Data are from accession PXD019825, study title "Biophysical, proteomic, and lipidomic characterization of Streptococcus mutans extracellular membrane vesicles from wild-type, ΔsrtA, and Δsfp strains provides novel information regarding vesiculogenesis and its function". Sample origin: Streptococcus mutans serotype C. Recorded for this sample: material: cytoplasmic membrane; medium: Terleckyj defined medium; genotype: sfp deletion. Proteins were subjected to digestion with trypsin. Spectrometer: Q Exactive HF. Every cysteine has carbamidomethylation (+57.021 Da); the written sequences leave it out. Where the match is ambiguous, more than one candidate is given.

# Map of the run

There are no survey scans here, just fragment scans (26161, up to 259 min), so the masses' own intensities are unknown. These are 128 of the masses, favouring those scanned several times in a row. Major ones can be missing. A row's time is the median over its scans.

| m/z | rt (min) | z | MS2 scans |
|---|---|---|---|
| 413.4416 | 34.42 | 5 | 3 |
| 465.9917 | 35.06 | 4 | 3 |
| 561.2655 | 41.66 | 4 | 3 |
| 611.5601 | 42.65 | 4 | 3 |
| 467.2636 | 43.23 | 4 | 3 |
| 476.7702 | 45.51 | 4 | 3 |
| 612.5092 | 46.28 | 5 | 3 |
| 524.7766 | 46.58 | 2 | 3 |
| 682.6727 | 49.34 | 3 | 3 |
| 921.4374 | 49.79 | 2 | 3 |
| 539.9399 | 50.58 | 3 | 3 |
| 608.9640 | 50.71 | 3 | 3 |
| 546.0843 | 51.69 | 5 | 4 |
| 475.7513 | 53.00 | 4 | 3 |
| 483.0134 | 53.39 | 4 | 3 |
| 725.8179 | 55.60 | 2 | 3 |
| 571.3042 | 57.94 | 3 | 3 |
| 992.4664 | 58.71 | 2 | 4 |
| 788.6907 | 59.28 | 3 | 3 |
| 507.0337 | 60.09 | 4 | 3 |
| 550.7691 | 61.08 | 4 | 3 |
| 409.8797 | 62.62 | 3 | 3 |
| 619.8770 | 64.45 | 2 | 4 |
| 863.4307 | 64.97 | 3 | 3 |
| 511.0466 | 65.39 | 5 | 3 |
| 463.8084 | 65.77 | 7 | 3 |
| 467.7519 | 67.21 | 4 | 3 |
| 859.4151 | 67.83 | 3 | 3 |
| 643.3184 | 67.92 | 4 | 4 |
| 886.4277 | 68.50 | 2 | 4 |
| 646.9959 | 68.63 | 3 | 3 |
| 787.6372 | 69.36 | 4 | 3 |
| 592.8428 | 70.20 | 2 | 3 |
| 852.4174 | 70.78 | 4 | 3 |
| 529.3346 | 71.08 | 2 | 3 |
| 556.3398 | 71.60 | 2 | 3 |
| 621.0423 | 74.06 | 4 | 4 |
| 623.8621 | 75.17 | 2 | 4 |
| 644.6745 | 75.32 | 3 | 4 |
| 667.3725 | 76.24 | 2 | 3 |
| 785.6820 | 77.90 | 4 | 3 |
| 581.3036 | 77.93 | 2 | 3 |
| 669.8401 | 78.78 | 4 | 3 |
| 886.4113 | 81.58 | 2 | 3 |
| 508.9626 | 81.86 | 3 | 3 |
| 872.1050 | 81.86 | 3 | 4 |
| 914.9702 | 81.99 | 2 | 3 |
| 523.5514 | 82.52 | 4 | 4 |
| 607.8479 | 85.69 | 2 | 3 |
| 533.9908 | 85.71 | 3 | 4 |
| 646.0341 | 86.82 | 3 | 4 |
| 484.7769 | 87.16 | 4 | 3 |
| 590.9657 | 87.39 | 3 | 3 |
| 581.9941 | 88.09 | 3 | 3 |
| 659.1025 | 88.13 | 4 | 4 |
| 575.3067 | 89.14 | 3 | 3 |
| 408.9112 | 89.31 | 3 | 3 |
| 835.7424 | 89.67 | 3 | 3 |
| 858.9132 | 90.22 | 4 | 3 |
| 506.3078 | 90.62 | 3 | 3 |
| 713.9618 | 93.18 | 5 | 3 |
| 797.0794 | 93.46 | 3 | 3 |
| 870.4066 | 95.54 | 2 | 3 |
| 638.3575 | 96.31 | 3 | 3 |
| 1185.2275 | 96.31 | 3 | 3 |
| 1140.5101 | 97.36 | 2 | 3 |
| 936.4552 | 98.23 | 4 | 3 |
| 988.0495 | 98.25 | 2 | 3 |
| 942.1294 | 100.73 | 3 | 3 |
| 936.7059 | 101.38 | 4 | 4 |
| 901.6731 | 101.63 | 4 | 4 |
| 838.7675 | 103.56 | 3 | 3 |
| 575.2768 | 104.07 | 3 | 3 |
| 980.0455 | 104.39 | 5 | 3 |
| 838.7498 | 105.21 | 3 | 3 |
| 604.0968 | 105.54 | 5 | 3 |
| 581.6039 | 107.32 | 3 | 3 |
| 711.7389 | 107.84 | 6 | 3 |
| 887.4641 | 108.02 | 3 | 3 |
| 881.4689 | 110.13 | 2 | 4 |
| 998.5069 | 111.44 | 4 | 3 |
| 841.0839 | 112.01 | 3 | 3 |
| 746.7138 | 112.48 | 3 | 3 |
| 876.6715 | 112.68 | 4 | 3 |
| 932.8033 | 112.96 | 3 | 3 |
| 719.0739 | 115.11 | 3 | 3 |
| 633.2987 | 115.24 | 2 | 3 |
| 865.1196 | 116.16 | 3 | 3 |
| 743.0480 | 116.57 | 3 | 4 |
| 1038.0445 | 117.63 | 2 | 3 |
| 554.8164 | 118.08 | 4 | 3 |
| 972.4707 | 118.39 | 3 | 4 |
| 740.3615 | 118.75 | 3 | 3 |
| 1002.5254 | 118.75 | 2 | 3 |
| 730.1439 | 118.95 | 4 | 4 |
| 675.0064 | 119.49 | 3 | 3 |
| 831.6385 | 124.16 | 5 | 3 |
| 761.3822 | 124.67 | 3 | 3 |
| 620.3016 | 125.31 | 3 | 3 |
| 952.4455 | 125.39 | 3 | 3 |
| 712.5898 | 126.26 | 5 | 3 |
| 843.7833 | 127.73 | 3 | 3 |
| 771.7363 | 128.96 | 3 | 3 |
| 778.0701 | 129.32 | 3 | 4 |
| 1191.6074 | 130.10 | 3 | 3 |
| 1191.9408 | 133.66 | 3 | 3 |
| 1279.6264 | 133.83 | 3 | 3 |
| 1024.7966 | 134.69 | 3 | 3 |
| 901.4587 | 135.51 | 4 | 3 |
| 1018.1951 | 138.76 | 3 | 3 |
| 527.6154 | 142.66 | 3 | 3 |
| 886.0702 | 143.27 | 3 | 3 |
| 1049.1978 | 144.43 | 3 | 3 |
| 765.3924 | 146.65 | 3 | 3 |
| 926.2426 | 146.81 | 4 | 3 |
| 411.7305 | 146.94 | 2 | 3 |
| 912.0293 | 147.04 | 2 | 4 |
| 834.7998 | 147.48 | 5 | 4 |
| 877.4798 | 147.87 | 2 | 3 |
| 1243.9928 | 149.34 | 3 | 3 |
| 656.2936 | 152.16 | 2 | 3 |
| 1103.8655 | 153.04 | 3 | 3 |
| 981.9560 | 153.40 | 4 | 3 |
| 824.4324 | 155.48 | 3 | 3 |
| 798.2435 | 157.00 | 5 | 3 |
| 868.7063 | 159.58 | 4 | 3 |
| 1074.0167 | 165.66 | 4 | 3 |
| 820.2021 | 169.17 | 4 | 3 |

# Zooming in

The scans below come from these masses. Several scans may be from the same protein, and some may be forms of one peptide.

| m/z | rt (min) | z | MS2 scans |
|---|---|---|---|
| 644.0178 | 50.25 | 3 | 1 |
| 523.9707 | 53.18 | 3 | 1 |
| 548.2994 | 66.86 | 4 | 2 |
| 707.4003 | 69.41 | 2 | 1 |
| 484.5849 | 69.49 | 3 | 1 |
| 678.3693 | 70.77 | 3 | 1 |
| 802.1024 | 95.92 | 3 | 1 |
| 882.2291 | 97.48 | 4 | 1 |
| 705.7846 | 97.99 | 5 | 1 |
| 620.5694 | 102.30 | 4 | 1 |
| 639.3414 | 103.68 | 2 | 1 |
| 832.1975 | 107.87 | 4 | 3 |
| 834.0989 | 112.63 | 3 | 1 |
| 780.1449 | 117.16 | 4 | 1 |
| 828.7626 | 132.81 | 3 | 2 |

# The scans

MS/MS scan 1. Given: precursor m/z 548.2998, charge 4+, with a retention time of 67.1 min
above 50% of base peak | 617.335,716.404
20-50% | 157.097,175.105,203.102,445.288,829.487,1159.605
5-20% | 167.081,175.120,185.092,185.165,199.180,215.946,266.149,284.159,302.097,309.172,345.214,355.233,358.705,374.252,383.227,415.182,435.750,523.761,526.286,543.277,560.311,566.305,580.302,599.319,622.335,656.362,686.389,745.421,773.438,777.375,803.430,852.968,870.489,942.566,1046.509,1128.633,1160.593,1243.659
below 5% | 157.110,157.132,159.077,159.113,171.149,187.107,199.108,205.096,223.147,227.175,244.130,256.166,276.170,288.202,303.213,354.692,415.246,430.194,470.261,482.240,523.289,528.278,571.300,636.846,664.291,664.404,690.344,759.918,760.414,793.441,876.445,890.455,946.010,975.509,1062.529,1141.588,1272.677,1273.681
Suggested sequence: TTPSVVSFKN[+0.9840]GEIIVGDAAKR
Posterior probability: 98%
Other possibilities: n/a
Protein: Chaperone protein DnaK (dnaK, O06942)
Identified fragments:
m/z 175.120: y1
m/z 303.213: y2
m/z 374.252: y3
m/z 445.288: y4
m/z 223.147: y4^2
m/z 560.311: y5
m/z 617.335: y6
m/z 309.172: y6^2
m/z 716.404: y7
m/z 358.705: y7^2
m/z 829.487: y8
m/z 415.246: y8^2
m/z 942.566: y9
m/z 1128.633: y11
m/z 1243.659: y12
m/z 622.335: y12^2
m/z 686.389: y13^2
m/z 759.918: y14^2
m/z 803.430: y15^2
m/z 852.968: y16^2
m/z 946.010: y18^2
m/z 203.102: b2
m/z 599.319: y6-H2O
m/z 185.092: b2-H2O
m/z 175.105: a2
m/z 157.097: internal VG
m/z 159.113: internal SV-CO
m/z 187.107: internal SV
m/z 199.108: internal TP
m/z 199.180: internal II-CO
m/z 227.175: internal II
m/z 244.130: internal KN[+0.9840]
m/z 266.149: internal PSV-H2O
m/z 276.170: internal FK
m/z 284.159: internal PSV
m/z 302.097: internal N[+0.9840]GE
m/z 383.227: internal PSVV
m/z 415.182: internal N[+0.9840]GEI
m/z 430.194: internal KN[+0.9840]GE
m/z 470.261: internal PSVVS
m/z 760.414: y14^2 13C

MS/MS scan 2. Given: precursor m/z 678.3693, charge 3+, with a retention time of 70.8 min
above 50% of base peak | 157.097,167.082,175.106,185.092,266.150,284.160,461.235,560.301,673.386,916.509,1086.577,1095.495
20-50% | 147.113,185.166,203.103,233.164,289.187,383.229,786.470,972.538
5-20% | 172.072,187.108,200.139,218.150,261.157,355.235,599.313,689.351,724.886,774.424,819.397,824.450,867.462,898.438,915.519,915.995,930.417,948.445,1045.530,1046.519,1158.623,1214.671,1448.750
Compared with scan 1, this peptide measures about 157.08 Da lighter. Shared peaks include that scan's b2. Moved by the same mass, divided by the ion's charge: that scan's y12 to 1086.577 (y11 here), y15^2 to 724.886 (y14^2 here), y16^2 to 774.424 (y15^2 here), y18^2 to 867.462 (y17^2 here).
Suggested sequence: TTPSVVSFKNGEIIVGDAAK
Posterior probability: 99%
Other possibilities: n/a
Protein: Chaperone protein DnaK (dnaK, O06942)
Identified fragments:
m/z 147.113: y1
m/z 218.150: y2
m/z 289.187: y3
m/z 461.235: y5
m/z 560.301: y6
m/z 673.386: y7
m/z 786.470: y8
m/z 915.519: y9
m/z 972.538: y10
m/z 1086.577: y11
m/z 1214.671: y12
m/z 724.886: y14^2
m/z 774.424: y15^2
m/z 867.462: y17^2
m/z 915.995: y18^2
m/z 203.103: b2
m/z 200.139: y2-H2O
m/z 185.092: b2-H2O
m/z 175.106: a2
m/z 157.097: internal VG
m/z 172.072: internal NG
m/z 187.108: internal SV
m/z 266.150: internal PSV-H2O
m/z 284.160: internal PSV
m/z 383.229: internal PSVV

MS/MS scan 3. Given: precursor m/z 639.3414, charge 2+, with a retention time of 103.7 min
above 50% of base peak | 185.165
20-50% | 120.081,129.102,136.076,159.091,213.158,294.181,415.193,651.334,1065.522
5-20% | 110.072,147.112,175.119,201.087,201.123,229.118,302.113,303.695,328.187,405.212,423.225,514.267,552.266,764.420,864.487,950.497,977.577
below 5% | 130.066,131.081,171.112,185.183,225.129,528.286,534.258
Suggested sequence: VIDWLVEEFK
Posterior probability: 99%
Other possibilities: n/a
Protein: Chaperone protein DnaK (dnaK, O06942)
Identified fragments:
m/z 147.112: y1
m/z 294.181: y2
m/z 423.225: y3
m/z 552.266: y4
m/z 651.334: y5
m/z 764.420: y6
m/z 950.497: y7
m/z 1065.522: y8
m/z 213.158: b2
m/z 328.187: b3
m/z 514.267: b4
m/z 129.102: y1-H2O
m/z 405.212: y3-H2O
m/z 534.258: y4-H2O
m/z 185.165: a2
m/z 201.123: internal ID-CO
m/z 229.118: internal ID
m/z 302.113: internal DW
m/z 120.081: Imm-F
m/z 159.091: Imm-W

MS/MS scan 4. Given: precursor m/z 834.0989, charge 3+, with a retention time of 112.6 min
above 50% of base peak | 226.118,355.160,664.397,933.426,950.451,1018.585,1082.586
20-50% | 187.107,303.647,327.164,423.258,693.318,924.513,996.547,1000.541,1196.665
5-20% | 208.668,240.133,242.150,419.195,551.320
Suggested sequence: VSANGKEYTPQEISAM[+15.9949]ILQYLK as its M+1 isotope
Posterior probability: 90%
Other possibilities: n/a
Protein: Chaperone protein DnaK (dnaK, O06942)
Identified fragments:
m/z 423.258: y3
m/z 551.320: y4
m/z 664.397: y5
m/z 924.513: y7
m/z 1082.586: y9
m/z 187.107: b2
m/z 950.451: b9
m/z 1018.585: y9-CH4SO
m/z 240.133: b3-H2O
m/z 355.160: b4-NH3
m/z 933.426: b9-NH3
m/z 226.118: internal PQ
m/z 242.150: internal LQ
m/z 327.164: internal TPQ
m/z 419.195: internal ISAM[+15.9949]

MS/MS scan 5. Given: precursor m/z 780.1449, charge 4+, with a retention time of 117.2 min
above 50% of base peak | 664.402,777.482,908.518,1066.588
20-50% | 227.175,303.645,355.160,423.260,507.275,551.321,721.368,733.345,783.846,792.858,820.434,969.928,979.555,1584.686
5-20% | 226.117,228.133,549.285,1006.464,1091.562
Suggested sequence: MGTSEKVSAN[+0.9840]GKEYTPQEISAMILQYLK
Posterior probability: 75%
Other possibilities: n/a
Protein: Chaperone protein DnaK (dnaK, O06942), if the peptide is right
Identified fragments:
m/z 423.260: y3
m/z 551.321: y4
m/z 664.402: y5
m/z 777.482: y6
m/z 908.518: y7
m/z 979.555: y8
m/z 1066.588: y9
m/z 733.345: b7
m/z 1006.464: b10
m/z 1584.686: b15
m/z 792.858: b15^2
m/z 969.928: b18^2
m/z 783.846: b15-H2O^2
m/z 226.117: internal PQ
m/z 227.175: internal IL
m/z 355.160: internal PQE

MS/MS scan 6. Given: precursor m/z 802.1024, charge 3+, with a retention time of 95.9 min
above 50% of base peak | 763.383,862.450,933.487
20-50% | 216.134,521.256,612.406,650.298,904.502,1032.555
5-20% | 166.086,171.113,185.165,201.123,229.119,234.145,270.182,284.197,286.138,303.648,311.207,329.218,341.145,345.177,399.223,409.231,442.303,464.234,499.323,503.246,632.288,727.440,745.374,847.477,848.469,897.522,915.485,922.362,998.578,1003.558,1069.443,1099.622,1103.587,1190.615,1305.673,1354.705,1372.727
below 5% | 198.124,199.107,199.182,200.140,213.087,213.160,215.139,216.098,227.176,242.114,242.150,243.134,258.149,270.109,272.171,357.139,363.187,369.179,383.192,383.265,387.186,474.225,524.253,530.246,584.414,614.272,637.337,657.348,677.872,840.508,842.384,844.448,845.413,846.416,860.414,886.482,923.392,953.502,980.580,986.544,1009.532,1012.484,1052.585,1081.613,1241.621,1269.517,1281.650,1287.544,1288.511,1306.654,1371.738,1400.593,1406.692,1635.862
Suggested sequence: SKIIGIDLGTTN[+0.9840]SAVAVLEGTESK
Posterior probability: 90%
Other possibilities: SKIIGIDLGTTNSAVAVLEGTESK as its M+1 isotope (confidence 10%)
Either deamidation, or the instrument picked a heavier isotope.
Protein: Chaperone protein DnaK (dnaK, O06942)
Identified fragments for the leading candidate:
m/z 234.145: y2
m/z 363.187: y3
m/z 464.234: y4
m/z 521.256: y5
m/z 650.298: y6
m/z 763.383: y7
m/z 862.450: y8
m/z 933.487: y9
m/z 1032.555: y10
m/z 1103.587: y11
m/z 1190.615: y12
m/z 1406.692: y14
m/z 216.134: b2
m/z 329.218: b3
m/z 442.303: b4
m/z 499.323: b5
m/z 612.406: b6
m/z 727.440: b7
m/z 840.508: b8
m/z 998.578: b10
m/z 1099.622: b11
m/z 1372.727: b14
m/z 345.177: y3-H2O
m/z 503.246: y5-H2O
m/z 632.288: y6-H2O
m/z 745.374: y7-H2O
m/z 844.448: y8-H2O
m/z 845.413: y8-NH3
m/z 915.485: y9-H2O
m/z 198.124: b2-H2O
m/z 199.107: b2-NH3
m/z 311.207: b3-H2O
m/z 980.580: b10-H2O
m/z 1081.613: b11-H2O
m/z 1354.705: b14-H2O
m/z 584.414: a6
m/z 171.113: internal IG
m/z 185.165: internal VL-CO
m/z 199.182: internal II-CO
m/z 201.123: internal ID-CO
m/z 213.160: internal VL
m/z 215.139: internal LE-CO
m/z 227.176: internal II
m/z 229.119: internal ID
m/z 242.150: internal AVA
m/z 243.134: internal LE
m/z 270.182: internal VAV
m/z 284.197: internal IIG
m/z 286.138: internal GID
m/z 383.265: internal VAVL
m/z 387.186: internal DLGT
m/z 399.223: internal IGID
m/z 846.416: y8-NH3 13C

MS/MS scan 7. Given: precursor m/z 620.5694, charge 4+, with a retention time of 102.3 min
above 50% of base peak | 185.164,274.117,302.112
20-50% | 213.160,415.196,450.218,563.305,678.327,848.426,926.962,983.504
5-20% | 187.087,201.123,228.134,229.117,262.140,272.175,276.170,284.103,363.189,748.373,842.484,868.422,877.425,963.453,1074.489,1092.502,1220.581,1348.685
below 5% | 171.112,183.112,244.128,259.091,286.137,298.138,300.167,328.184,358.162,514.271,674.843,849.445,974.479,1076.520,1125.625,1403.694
Against scan 3, this peptide measures about 1201.58 Da heavier. Recurring here: that scan's b2, b3 and b4. Shifted by that mass: scan 3's y1 to 1348.685 (y12 here).
Suggested sequence: VIDWLVEEFKKEN[+0.9840]GIDLSTDK
Posterior probability: 99%
Other possibilities: n/a
Protein: Chaperone protein DnaK (dnaK, O06942)
Identified fragments:
m/z 262.140: y2
m/z 363.189: y3
m/z 450.218: y4
m/z 563.305: y5
m/z 678.327: y6
m/z 848.426: y8
m/z 963.453: y9
m/z 1092.502: y10
m/z 1220.581: y11
m/z 1348.685: y12
m/z 674.843: y12^2
m/z 748.373: y13^2
m/z 877.425: y15^2
m/z 926.962: y16^2
m/z 983.504: y17^2
m/z 213.160: b2
m/z 328.184: b3
m/z 514.271: b4
m/z 244.128: y2-H2O
m/z 1074.489: y10-H2O
m/z 868.422: y15-H2O^2
m/z 185.164: a2
m/z 171.112: internal GI
m/z 183.112: internal LS-H2O
m/z 201.123: internal LS
m/z 229.117: internal ID
m/z 259.091: internal EE
m/z 272.175: internal WL-CO
m/z 274.117: internal DW-CO
m/z 276.170: internal FK
m/z 286.137: internal N[+0.9840]GI
m/z 300.167: internal WL
m/z 302.112: internal DW
m/z 358.162: internal VEE
m/z 415.196: internal IDW

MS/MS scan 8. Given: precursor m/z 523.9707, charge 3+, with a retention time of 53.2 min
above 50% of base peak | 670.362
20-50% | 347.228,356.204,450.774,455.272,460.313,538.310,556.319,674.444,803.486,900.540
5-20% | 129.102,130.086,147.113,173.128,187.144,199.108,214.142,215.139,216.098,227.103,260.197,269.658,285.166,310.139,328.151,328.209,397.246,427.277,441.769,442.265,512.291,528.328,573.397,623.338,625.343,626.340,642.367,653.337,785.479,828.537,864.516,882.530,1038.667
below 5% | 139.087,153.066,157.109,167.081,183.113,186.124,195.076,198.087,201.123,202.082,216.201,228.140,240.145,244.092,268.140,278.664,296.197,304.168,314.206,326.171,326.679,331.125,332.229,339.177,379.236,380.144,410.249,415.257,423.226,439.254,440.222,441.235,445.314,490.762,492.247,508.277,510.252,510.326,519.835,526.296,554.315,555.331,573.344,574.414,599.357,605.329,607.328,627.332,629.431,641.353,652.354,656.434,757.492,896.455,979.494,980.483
Suggested sequence: RQAVTNPETILSIK
Posterior probability: 99%
Other possibilities: n/a
Protein: Chaperone protein DnaK (dnaK, O06942)
Identified fragments:
m/z 147.113: y1
m/z 260.197: y2
m/z 347.228: y3
m/z 460.313: y4
m/z 573.397: y5
m/z 674.444: y6
m/z 803.486: y7
m/z 900.540: y8
m/z 450.774: y8^2
m/z 285.166: b2
m/z 356.204: b3
m/z 455.272: b4
m/z 228.140: b4^2
m/z 556.319: b5
m/z 278.664: b5^2
m/z 670.362: b6
m/z 896.455: b8
m/z 129.102: y1-H2O
m/z 130.086: y1-NH3
m/z 656.434: y6-H2O
m/z 785.479: y7-H2O
m/z 882.530: y8-H2O
m/z 441.769: y8-H2O^2
m/z 442.265: y8-NH3^2
m/z 268.140: b2-NH3
m/z 339.177: b3-NH3
m/z 538.310: b5-H2O
m/z 269.658: b5-H2O^2
m/z 652.354: b6-H2O
m/z 653.337: b6-NH3
m/z 326.679: b6-H2O^2
m/z 440.222: b8-NH3^2
m/z 979.494: b9-H2O
m/z 980.483: b9-NH3
m/z 328.209: a3
m/z 427.277: a4
m/z 528.328: a5
m/z 642.367: a6
m/z 187.144: internal TI-CO
m/z 198.087: internal TN-H2O
m/z 199.108: internal PE-CO
m/z 215.139: internal TI
m/z 216.098: internal TN
m/z 227.103: internal PE
m/z 296.197: internal ILS-H2O
m/z 310.139: internal PET-H2O
m/z 314.206: internal ILS
m/z 328.151: internal PET
m/z 415.257: internal TILS
m/z 441.235: internal PETI
m/z 554.315: internal PETIL
m/z 641.353: internal PETILS
Further peaks fit a co-eluting peptide: ISNESPIAQALIGKK, 3+, precursor 523.64. Ions: b2 201.123, y3 332.229, y4 445.314, y6 629.431, y7 757.492, y10 1038.667

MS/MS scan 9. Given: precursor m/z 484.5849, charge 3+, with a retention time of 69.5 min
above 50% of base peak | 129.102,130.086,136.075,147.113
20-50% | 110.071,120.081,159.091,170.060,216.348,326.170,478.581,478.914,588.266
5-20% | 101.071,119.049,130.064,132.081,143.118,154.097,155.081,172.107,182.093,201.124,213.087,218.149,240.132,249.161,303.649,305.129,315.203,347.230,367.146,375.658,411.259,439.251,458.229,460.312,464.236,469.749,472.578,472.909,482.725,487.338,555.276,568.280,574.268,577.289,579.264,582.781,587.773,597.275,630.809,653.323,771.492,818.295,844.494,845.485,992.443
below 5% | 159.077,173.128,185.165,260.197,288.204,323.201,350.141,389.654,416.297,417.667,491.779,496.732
Against scan 8, this peptide measures about 118.16 Da lighter. Shared peaks include that scan's y1, y2, y3 and y4.
Suggested sequence: QAVTNPETILSIK plus a calcium ion in place of two protons (+37.947 Da), site not determined
Posterior probability: 90%
Other possibilities: n/a
Protein: Chaperone protein DnaK (dnaK, O06942)
Identified fragments:
m/z 147.113: y1
m/z 260.197: y2
m/z 347.230: y3
m/z 460.312: y4
m/z 469.749: y8^2
m/z 577.289: y10^2
m/z 992.443: b9
m/z 129.102: y1-H2O
m/z 130.086: y1-NH3
m/z 568.280: y10-H2O^2
m/z 182.093: b2-H2O
m/z 101.071: a1
m/z 172.107: a2
m/z 478.581: precursor-H2O^3
m/z 478.914: precursor-NH3^3

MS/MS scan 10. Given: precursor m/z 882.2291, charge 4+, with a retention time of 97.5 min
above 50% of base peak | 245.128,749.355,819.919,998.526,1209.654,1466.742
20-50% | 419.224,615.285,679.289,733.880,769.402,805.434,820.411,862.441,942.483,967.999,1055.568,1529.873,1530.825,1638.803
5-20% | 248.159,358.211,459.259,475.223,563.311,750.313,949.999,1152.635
Suggested sequence: AKKDLSGVTSTQISLPFITAGEAGPLHLETSLSR as its M+1 isotope
Posterior probability: 75%
Other possibilities: AKKDLSGVTSTQ[+0.9840]ISLPFITAGEAGPLHLETSLSR (confidence 10%)
Either deamidation, or the instrument picked a heavier isotope.
Protein: Chaperone protein DnaK (dnaK, O06942)
Identified fragments for the leading candidate:
m/z 563.311: y5
m/z 805.434: y7
m/z 942.483: y8
m/z 1055.568: y9
m/z 1152.635: y10
m/z 1209.654: y11
m/z 1466.742: y14
m/z 733.880: y14^2
m/z 769.402: y15^2
m/z 819.919: y16^2
m/z 949.999: y18^2
m/z 998.526: y19^2
m/z 1529.873: b15
m/z 245.128: y2-NH3
m/z 358.211: y3-NH3
m/z 459.259: internal PFIT

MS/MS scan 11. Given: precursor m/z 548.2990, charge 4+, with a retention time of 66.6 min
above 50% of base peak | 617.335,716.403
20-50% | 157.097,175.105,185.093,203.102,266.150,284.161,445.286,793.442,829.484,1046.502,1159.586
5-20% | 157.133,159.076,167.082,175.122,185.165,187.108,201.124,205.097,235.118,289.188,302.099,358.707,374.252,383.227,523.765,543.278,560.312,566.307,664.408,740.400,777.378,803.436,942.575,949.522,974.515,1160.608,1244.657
Same precursor as scan 1. Shared peaks include that scan's y4, y5, y6, y7, y7^2, y8, y9 and y15^2.
Suggested sequence: TTPSVVSFKN[+0.9840]GEIIVGDAAKR
Posterior probability: 90%
Other possibilities: n/a
Protein: Chaperone protein DnaK (dnaK, O06942)
Identified fragments:
m/z 175.122: y1
m/z 374.252: y3
m/z 445.286: y4
m/z 560.312: y5
m/z 617.335: y6
m/z 716.403: y7
m/z 358.707: y7^2
m/z 829.484: y8
m/z 942.575: y9
m/z 803.436: y15^2
m/z 203.102: b2
m/z 543.278: y5-NH3
m/z 185.093: b2-H2O
m/z 175.105: a2
m/z 157.097: internal VG
m/z 187.108: internal SV
m/z 266.150: internal PSV-H2O
m/z 284.161: internal PSV
m/z 302.099: internal N[+0.9840]GE
m/z 383.227: internal PSVV

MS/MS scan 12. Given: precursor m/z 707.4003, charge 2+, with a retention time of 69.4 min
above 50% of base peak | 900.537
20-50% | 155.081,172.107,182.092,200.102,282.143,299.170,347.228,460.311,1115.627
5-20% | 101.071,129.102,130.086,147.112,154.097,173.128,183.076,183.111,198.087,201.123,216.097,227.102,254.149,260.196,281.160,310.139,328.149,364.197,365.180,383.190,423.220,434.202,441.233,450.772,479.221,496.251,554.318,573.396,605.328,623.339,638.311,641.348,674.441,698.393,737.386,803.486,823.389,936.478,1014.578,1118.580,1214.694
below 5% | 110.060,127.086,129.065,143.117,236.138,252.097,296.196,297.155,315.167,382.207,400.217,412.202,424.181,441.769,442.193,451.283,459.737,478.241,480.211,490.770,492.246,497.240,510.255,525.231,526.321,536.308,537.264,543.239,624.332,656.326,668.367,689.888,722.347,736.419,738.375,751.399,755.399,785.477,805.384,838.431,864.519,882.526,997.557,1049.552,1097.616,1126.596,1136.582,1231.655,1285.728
Relative to scan 9, this peptide measures about 37.95 Da lighter. Recurring here: scan 9's y1, y2, y3 and y4. Moved by the same mass, divided by the ion's charge: scan 9's y8^2 to 450.772.
Suggested sequence: QAVTNPETILSIK
Posterior probability: 99%
Other possibilities: n/a
Protein: Chaperone protein DnaK (dnaK, O06942)
Identified fragments:
m/z 147.112: y1
m/z 260.196: y2
m/z 347.228: y3
m/z 460.311: y4
m/z 573.396: y5
m/z 674.441: y6
m/z 803.486: y7
m/z 900.537: y8
m/z 450.772: y8^2
m/z 1014.578: y9
m/z 1115.627: y10
m/z 1214.694: y11
m/z 1285.728: y12
m/z 200.102: b2
m/z 299.170: b3
m/z 400.217: b4
m/z 129.102: y1-H2O
m/z 130.086: y1-NH3
m/z 785.477: y7-H2O
m/z 882.526: y8-H2O
m/z 441.769: y8-H2O^2
m/z 997.557: y9-NH3
m/z 1097.616: y10-H2O
m/z 182.092: b2-H2O
m/z 183.076: b2-NH3
m/z 281.160: b3-H2O
m/z 282.143: b3-NH3
m/z 382.207: b4-H2O
m/z 383.190: b4-NH3
m/z 496.251: b5-H2O
m/z 722.347: b7-H2O
m/z 823.389: b8-H2O
m/z 936.478: b9-H2O
m/z 1049.552: b10-H2O
m/z 1136.582: b11-H2O
m/z 101.071: a1
m/z 172.107: a2
m/z 698.393: precursor-H2O^2
m/z 173.128: internal VT-CO
m/z 183.111: internal VT-H2O
m/z 198.087: internal TN-H2O
m/z 201.123: internal VT
m/z 216.097: internal TN
m/z 227.102: internal PE
m/z 297.155: internal VTN-H2O
m/z 310.139: internal PET-H2O
m/z 315.167: internal VTN
m/z 328.149: internal PET
m/z 441.233: internal PETI
m/z 442.193: internal TNPE
m/z 554.318: internal PETIL
m/z 641.348: internal PETILS

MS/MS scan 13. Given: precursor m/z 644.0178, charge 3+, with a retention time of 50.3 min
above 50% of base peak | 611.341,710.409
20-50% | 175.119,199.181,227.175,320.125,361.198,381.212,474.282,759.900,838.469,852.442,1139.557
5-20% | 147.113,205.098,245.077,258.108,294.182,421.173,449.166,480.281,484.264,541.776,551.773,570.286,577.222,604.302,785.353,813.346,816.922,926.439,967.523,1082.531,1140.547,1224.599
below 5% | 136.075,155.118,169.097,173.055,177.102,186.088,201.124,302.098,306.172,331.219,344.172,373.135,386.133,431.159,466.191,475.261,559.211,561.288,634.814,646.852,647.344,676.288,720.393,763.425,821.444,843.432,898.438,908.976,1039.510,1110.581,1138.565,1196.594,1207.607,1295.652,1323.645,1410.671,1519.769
Suggested sequence: IIANPEGNRTTPSVVSFK
Posterior probability: 99%
Other possibilities: n/a
Protein: Chaperone protein DnaK (dnaK, O06942)
Identified fragments:
m/z 147.113: y1
m/z 294.182: y2
m/z 381.212: y3
m/z 480.281: y4
m/z 763.425: y7
m/z 646.852: y12^2
m/z 759.900: y14^2
m/z 816.922: y15^2
m/z 852.442: y16^2
m/z 908.976: y17^2
m/z 227.175: b2
m/z 843.432: y16-H2O^2
m/z 199.181: a2
Further peaks fit a co-eluting peptide: FGDEQVHIWR, 2+, precursor 643.82. Ions: y1 175.119, b2 205.098, b3 320.125, y2 361.198, b4 449.166, y3 474.282, b5 577.222, y4 611.341, y5 710.409, y6 838.469, b8 926.439, y8 1082.531, y9 1139.557

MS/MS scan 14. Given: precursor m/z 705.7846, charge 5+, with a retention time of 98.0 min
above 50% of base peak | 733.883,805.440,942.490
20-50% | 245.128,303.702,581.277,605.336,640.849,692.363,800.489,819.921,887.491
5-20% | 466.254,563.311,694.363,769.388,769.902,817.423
Suggested sequence: AKKDLSGVTSTQISLPFITAGEAGPLHLETSLSR
Posterior probability: 90%
Other possibilities: n/a
Protein: Chaperone protein DnaK (dnaK, O06942)
Identified fragments:
m/z 563.311: y5
m/z 692.363: y6
m/z 805.440: y7
m/z 942.490: y8
m/z 605.336: y11^2
m/z 640.849: y12^2
m/z 733.883: y14^2
m/z 769.388: y15^2
m/z 819.921: y16^2
m/z 887.491: b17^2
m/z 245.128: y2-NH3

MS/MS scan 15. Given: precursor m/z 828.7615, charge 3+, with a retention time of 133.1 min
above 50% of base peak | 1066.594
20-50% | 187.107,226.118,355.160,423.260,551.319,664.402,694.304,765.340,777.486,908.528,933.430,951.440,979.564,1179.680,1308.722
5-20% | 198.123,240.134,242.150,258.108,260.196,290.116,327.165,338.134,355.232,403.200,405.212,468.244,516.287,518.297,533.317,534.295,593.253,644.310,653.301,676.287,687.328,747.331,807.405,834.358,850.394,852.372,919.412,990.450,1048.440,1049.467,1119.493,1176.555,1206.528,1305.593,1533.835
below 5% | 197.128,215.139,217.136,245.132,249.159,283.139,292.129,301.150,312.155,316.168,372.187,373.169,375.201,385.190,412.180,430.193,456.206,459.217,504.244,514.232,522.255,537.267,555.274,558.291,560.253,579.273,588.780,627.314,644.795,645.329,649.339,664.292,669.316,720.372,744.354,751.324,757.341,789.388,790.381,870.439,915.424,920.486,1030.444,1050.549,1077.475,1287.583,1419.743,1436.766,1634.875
Suggested sequence: VSAN[+0.9840]GKEYTPQEISAMILQYLK
Posterior probability: 95%
Other possibilities: n/a
Protein: Chaperone protein DnaK (dnaK, O06942)
Identified fragments:
m/z 260.196: y2
m/z 423.260: y3
m/z 551.319: y4
m/z 664.402: y5
m/z 777.486: y6
m/z 908.528: y7
m/z 979.564: y8
m/z 1066.594: y9
m/z 1179.680: y10
m/z 1308.722: y11
m/z 1533.835: y13
m/z 1634.875: y14
m/z 187.107: b2
m/z 373.169: b4
m/z 430.193: b5
m/z 558.291: b6
m/z 687.328: b7
m/z 850.394: b8
m/z 951.440: b9
m/z 1176.555: b11
m/z 588.780: b11^2
m/z 1305.593: b12
m/z 653.301: b12^2
m/z 534.295: y4-NH3
m/z 1419.743: y12-NH3
m/z 240.134: b3-H2O
m/z 355.160: b4-H2O
m/z 412.180: b5-H2O
m/z 669.316: b7-H2O
m/z 933.430: b9-H2O
m/z 1287.583: b12-H2O
m/z 744.354: b14-H2O^2
m/z 198.123: internal PQ-CO
m/z 217.136: internal MI-CO
m/z 226.118: internal PQ
m/z 242.150: internal LQ
m/z 245.132: internal MI
m/z 258.108: internal QE
m/z 290.116: internal SAM
m/z 292.129: internal QY
m/z 301.150: internal N[+0.9840]GK
m/z 316.168: internal AMI
m/z 327.165: internal TPQ
m/z 355.232: internal ILQ
m/z 372.187: internal AN[+0.9840]GK
m/z 403.200: internal ISAM
m/z 405.212: internal LQY
m/z 456.206: internal TPQE
m/z 468.244: internal PQEI
m/z 518.297: internal ILQY
m/z 522.255: internal KEYT
m/z 555.274: internal PQEIS

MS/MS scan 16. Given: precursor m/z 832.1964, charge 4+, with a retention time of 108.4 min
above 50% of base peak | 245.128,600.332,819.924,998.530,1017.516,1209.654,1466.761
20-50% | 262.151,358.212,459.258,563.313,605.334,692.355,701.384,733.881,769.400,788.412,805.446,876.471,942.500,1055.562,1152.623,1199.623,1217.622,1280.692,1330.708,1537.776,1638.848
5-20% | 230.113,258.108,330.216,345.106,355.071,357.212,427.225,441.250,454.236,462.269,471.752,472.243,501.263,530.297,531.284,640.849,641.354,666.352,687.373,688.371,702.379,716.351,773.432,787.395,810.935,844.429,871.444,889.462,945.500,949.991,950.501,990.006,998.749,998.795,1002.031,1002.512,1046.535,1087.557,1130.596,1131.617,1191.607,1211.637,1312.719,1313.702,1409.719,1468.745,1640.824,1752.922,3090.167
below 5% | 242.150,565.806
Relative to scan 14, this peptide measures about 199.13 Da lighter. The peaks in common include that scan's y6, y7, y8, y11^2, y12^2, y14^2, y15^2 and y16^2.
Suggested sequence: KDLSGVTSTQISLPFITAGEAGPLHLETSLSR
Posterior probability: 99%
Other possibilities: n/a
Protein: Chaperone protein DnaK (dnaK, O06942)
Identified fragments:
m/z 262.151: y2
m/z 462.269: y4
m/z 563.313: y5
m/z 692.355: y6
m/z 805.446: y7
m/z 942.500: y8
m/z 471.752: y8^2
m/z 1152.623: y10
m/z 1209.654: y11
m/z 605.334: y11^2
m/z 1280.692: y12
m/z 640.849: y12^2
m/z 1409.719: y13
m/z 1466.761: y14
m/z 733.881: y14^2
m/z 1537.776: y15
m/z 769.400: y15^2
m/z 1638.848: y16
m/z 819.924: y16^2
m/z 876.471: y17^2
m/z 949.991: y18^2
m/z 998.530: y19^2
m/z 357.212: b3
m/z 501.263: b5
m/z 600.332: b6
m/z 701.384: b7
m/z 788.412: b8
m/z 889.462: b9
m/z 1017.516: b10
m/z 1130.596: b11
m/z 565.806: b11^2
m/z 1217.622: b12
m/z 1330.708: b13
m/z 1087.557: b22^2
m/z 245.128: y2-NH3
m/z 358.212: y3-NH3
m/z 810.935: y16-H2O^2
m/z 990.006: y19-NH3^2
m/z 427.225: b4-NH3
m/z 871.444: b9-H2O
m/z 1199.623: b12-H2O
m/z 1312.719: b13-H2O
m/z 1313.702: b13-NH3
m/z 950.501: b19-NH3^2
m/z 230.113: internal TQ
m/z 242.150: internal QI
m/z 258.108: internal AGE
m/z 459.258: internal PFIT
m/z 530.297: internal PFITA

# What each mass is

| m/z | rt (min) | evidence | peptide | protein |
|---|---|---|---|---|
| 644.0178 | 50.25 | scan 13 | IIANPEGNRTTPSVVSFK | dnaK |
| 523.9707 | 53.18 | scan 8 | RQAVTNPETILSIK | dnaK |
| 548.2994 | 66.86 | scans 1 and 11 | TTPSVVSFKN[+0.9840]GEIIVGDAAKR | dnaK |
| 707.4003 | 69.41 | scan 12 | QAVTNPETILSIK | dnaK |
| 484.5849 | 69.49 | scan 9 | QAVTNPETILSIK + a calcium ion in place of two protons (+37.947 Da) (site open) | dnaK |
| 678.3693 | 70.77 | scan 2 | TTPSVVSFKNGEIIVGDAAK | dnaK |
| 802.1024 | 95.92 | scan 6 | SKIIGIDLGTTN[+0.9840]SAVAVLEGTESK | dnaK |
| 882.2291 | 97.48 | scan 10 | AKKDLSGVTSTQISLPFITAGEAGPLHLETSLSR as its M+1 isotope (uncertain) | dnaK |
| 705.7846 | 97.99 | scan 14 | AKKDLSGVTSTQISLPFITAGEAGPLHLETSLSR | dnaK |
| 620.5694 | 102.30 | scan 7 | VIDWLVEEFKKEN[+0.9840]GIDLSTDK | dnaK |
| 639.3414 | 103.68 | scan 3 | VIDWLVEEFK | dnaK |
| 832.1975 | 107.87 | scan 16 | KDLSGVTSTQISLPFITAGEAGPLHLETSLSR | dnaK |
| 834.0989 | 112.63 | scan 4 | VSANGKEYTPQEISAM[+15.9949]ILQYLK as its M+1 isotope | dnaK |
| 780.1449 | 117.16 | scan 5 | MGTSEKVSAN[+0.9840]GKEYTPQEISAMILQYLK (uncertain) | dnaK, if the peptide is right |
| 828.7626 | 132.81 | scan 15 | VSAN[+0.9840]GKEYTPQEISAMILQYLK | dnaK |

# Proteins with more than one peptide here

- Scans 1, 2, 3, 4, 6, 7, 8, 9, 10, 11, 12, 13, 14, 15 and 16: 11 peptides of Chaperone protein DnaK (dnaK, O06942). These scans cover residues 2-68, 77-98, 206-226 and 239-272 of its 612 residues. Scan 5 may belong here too.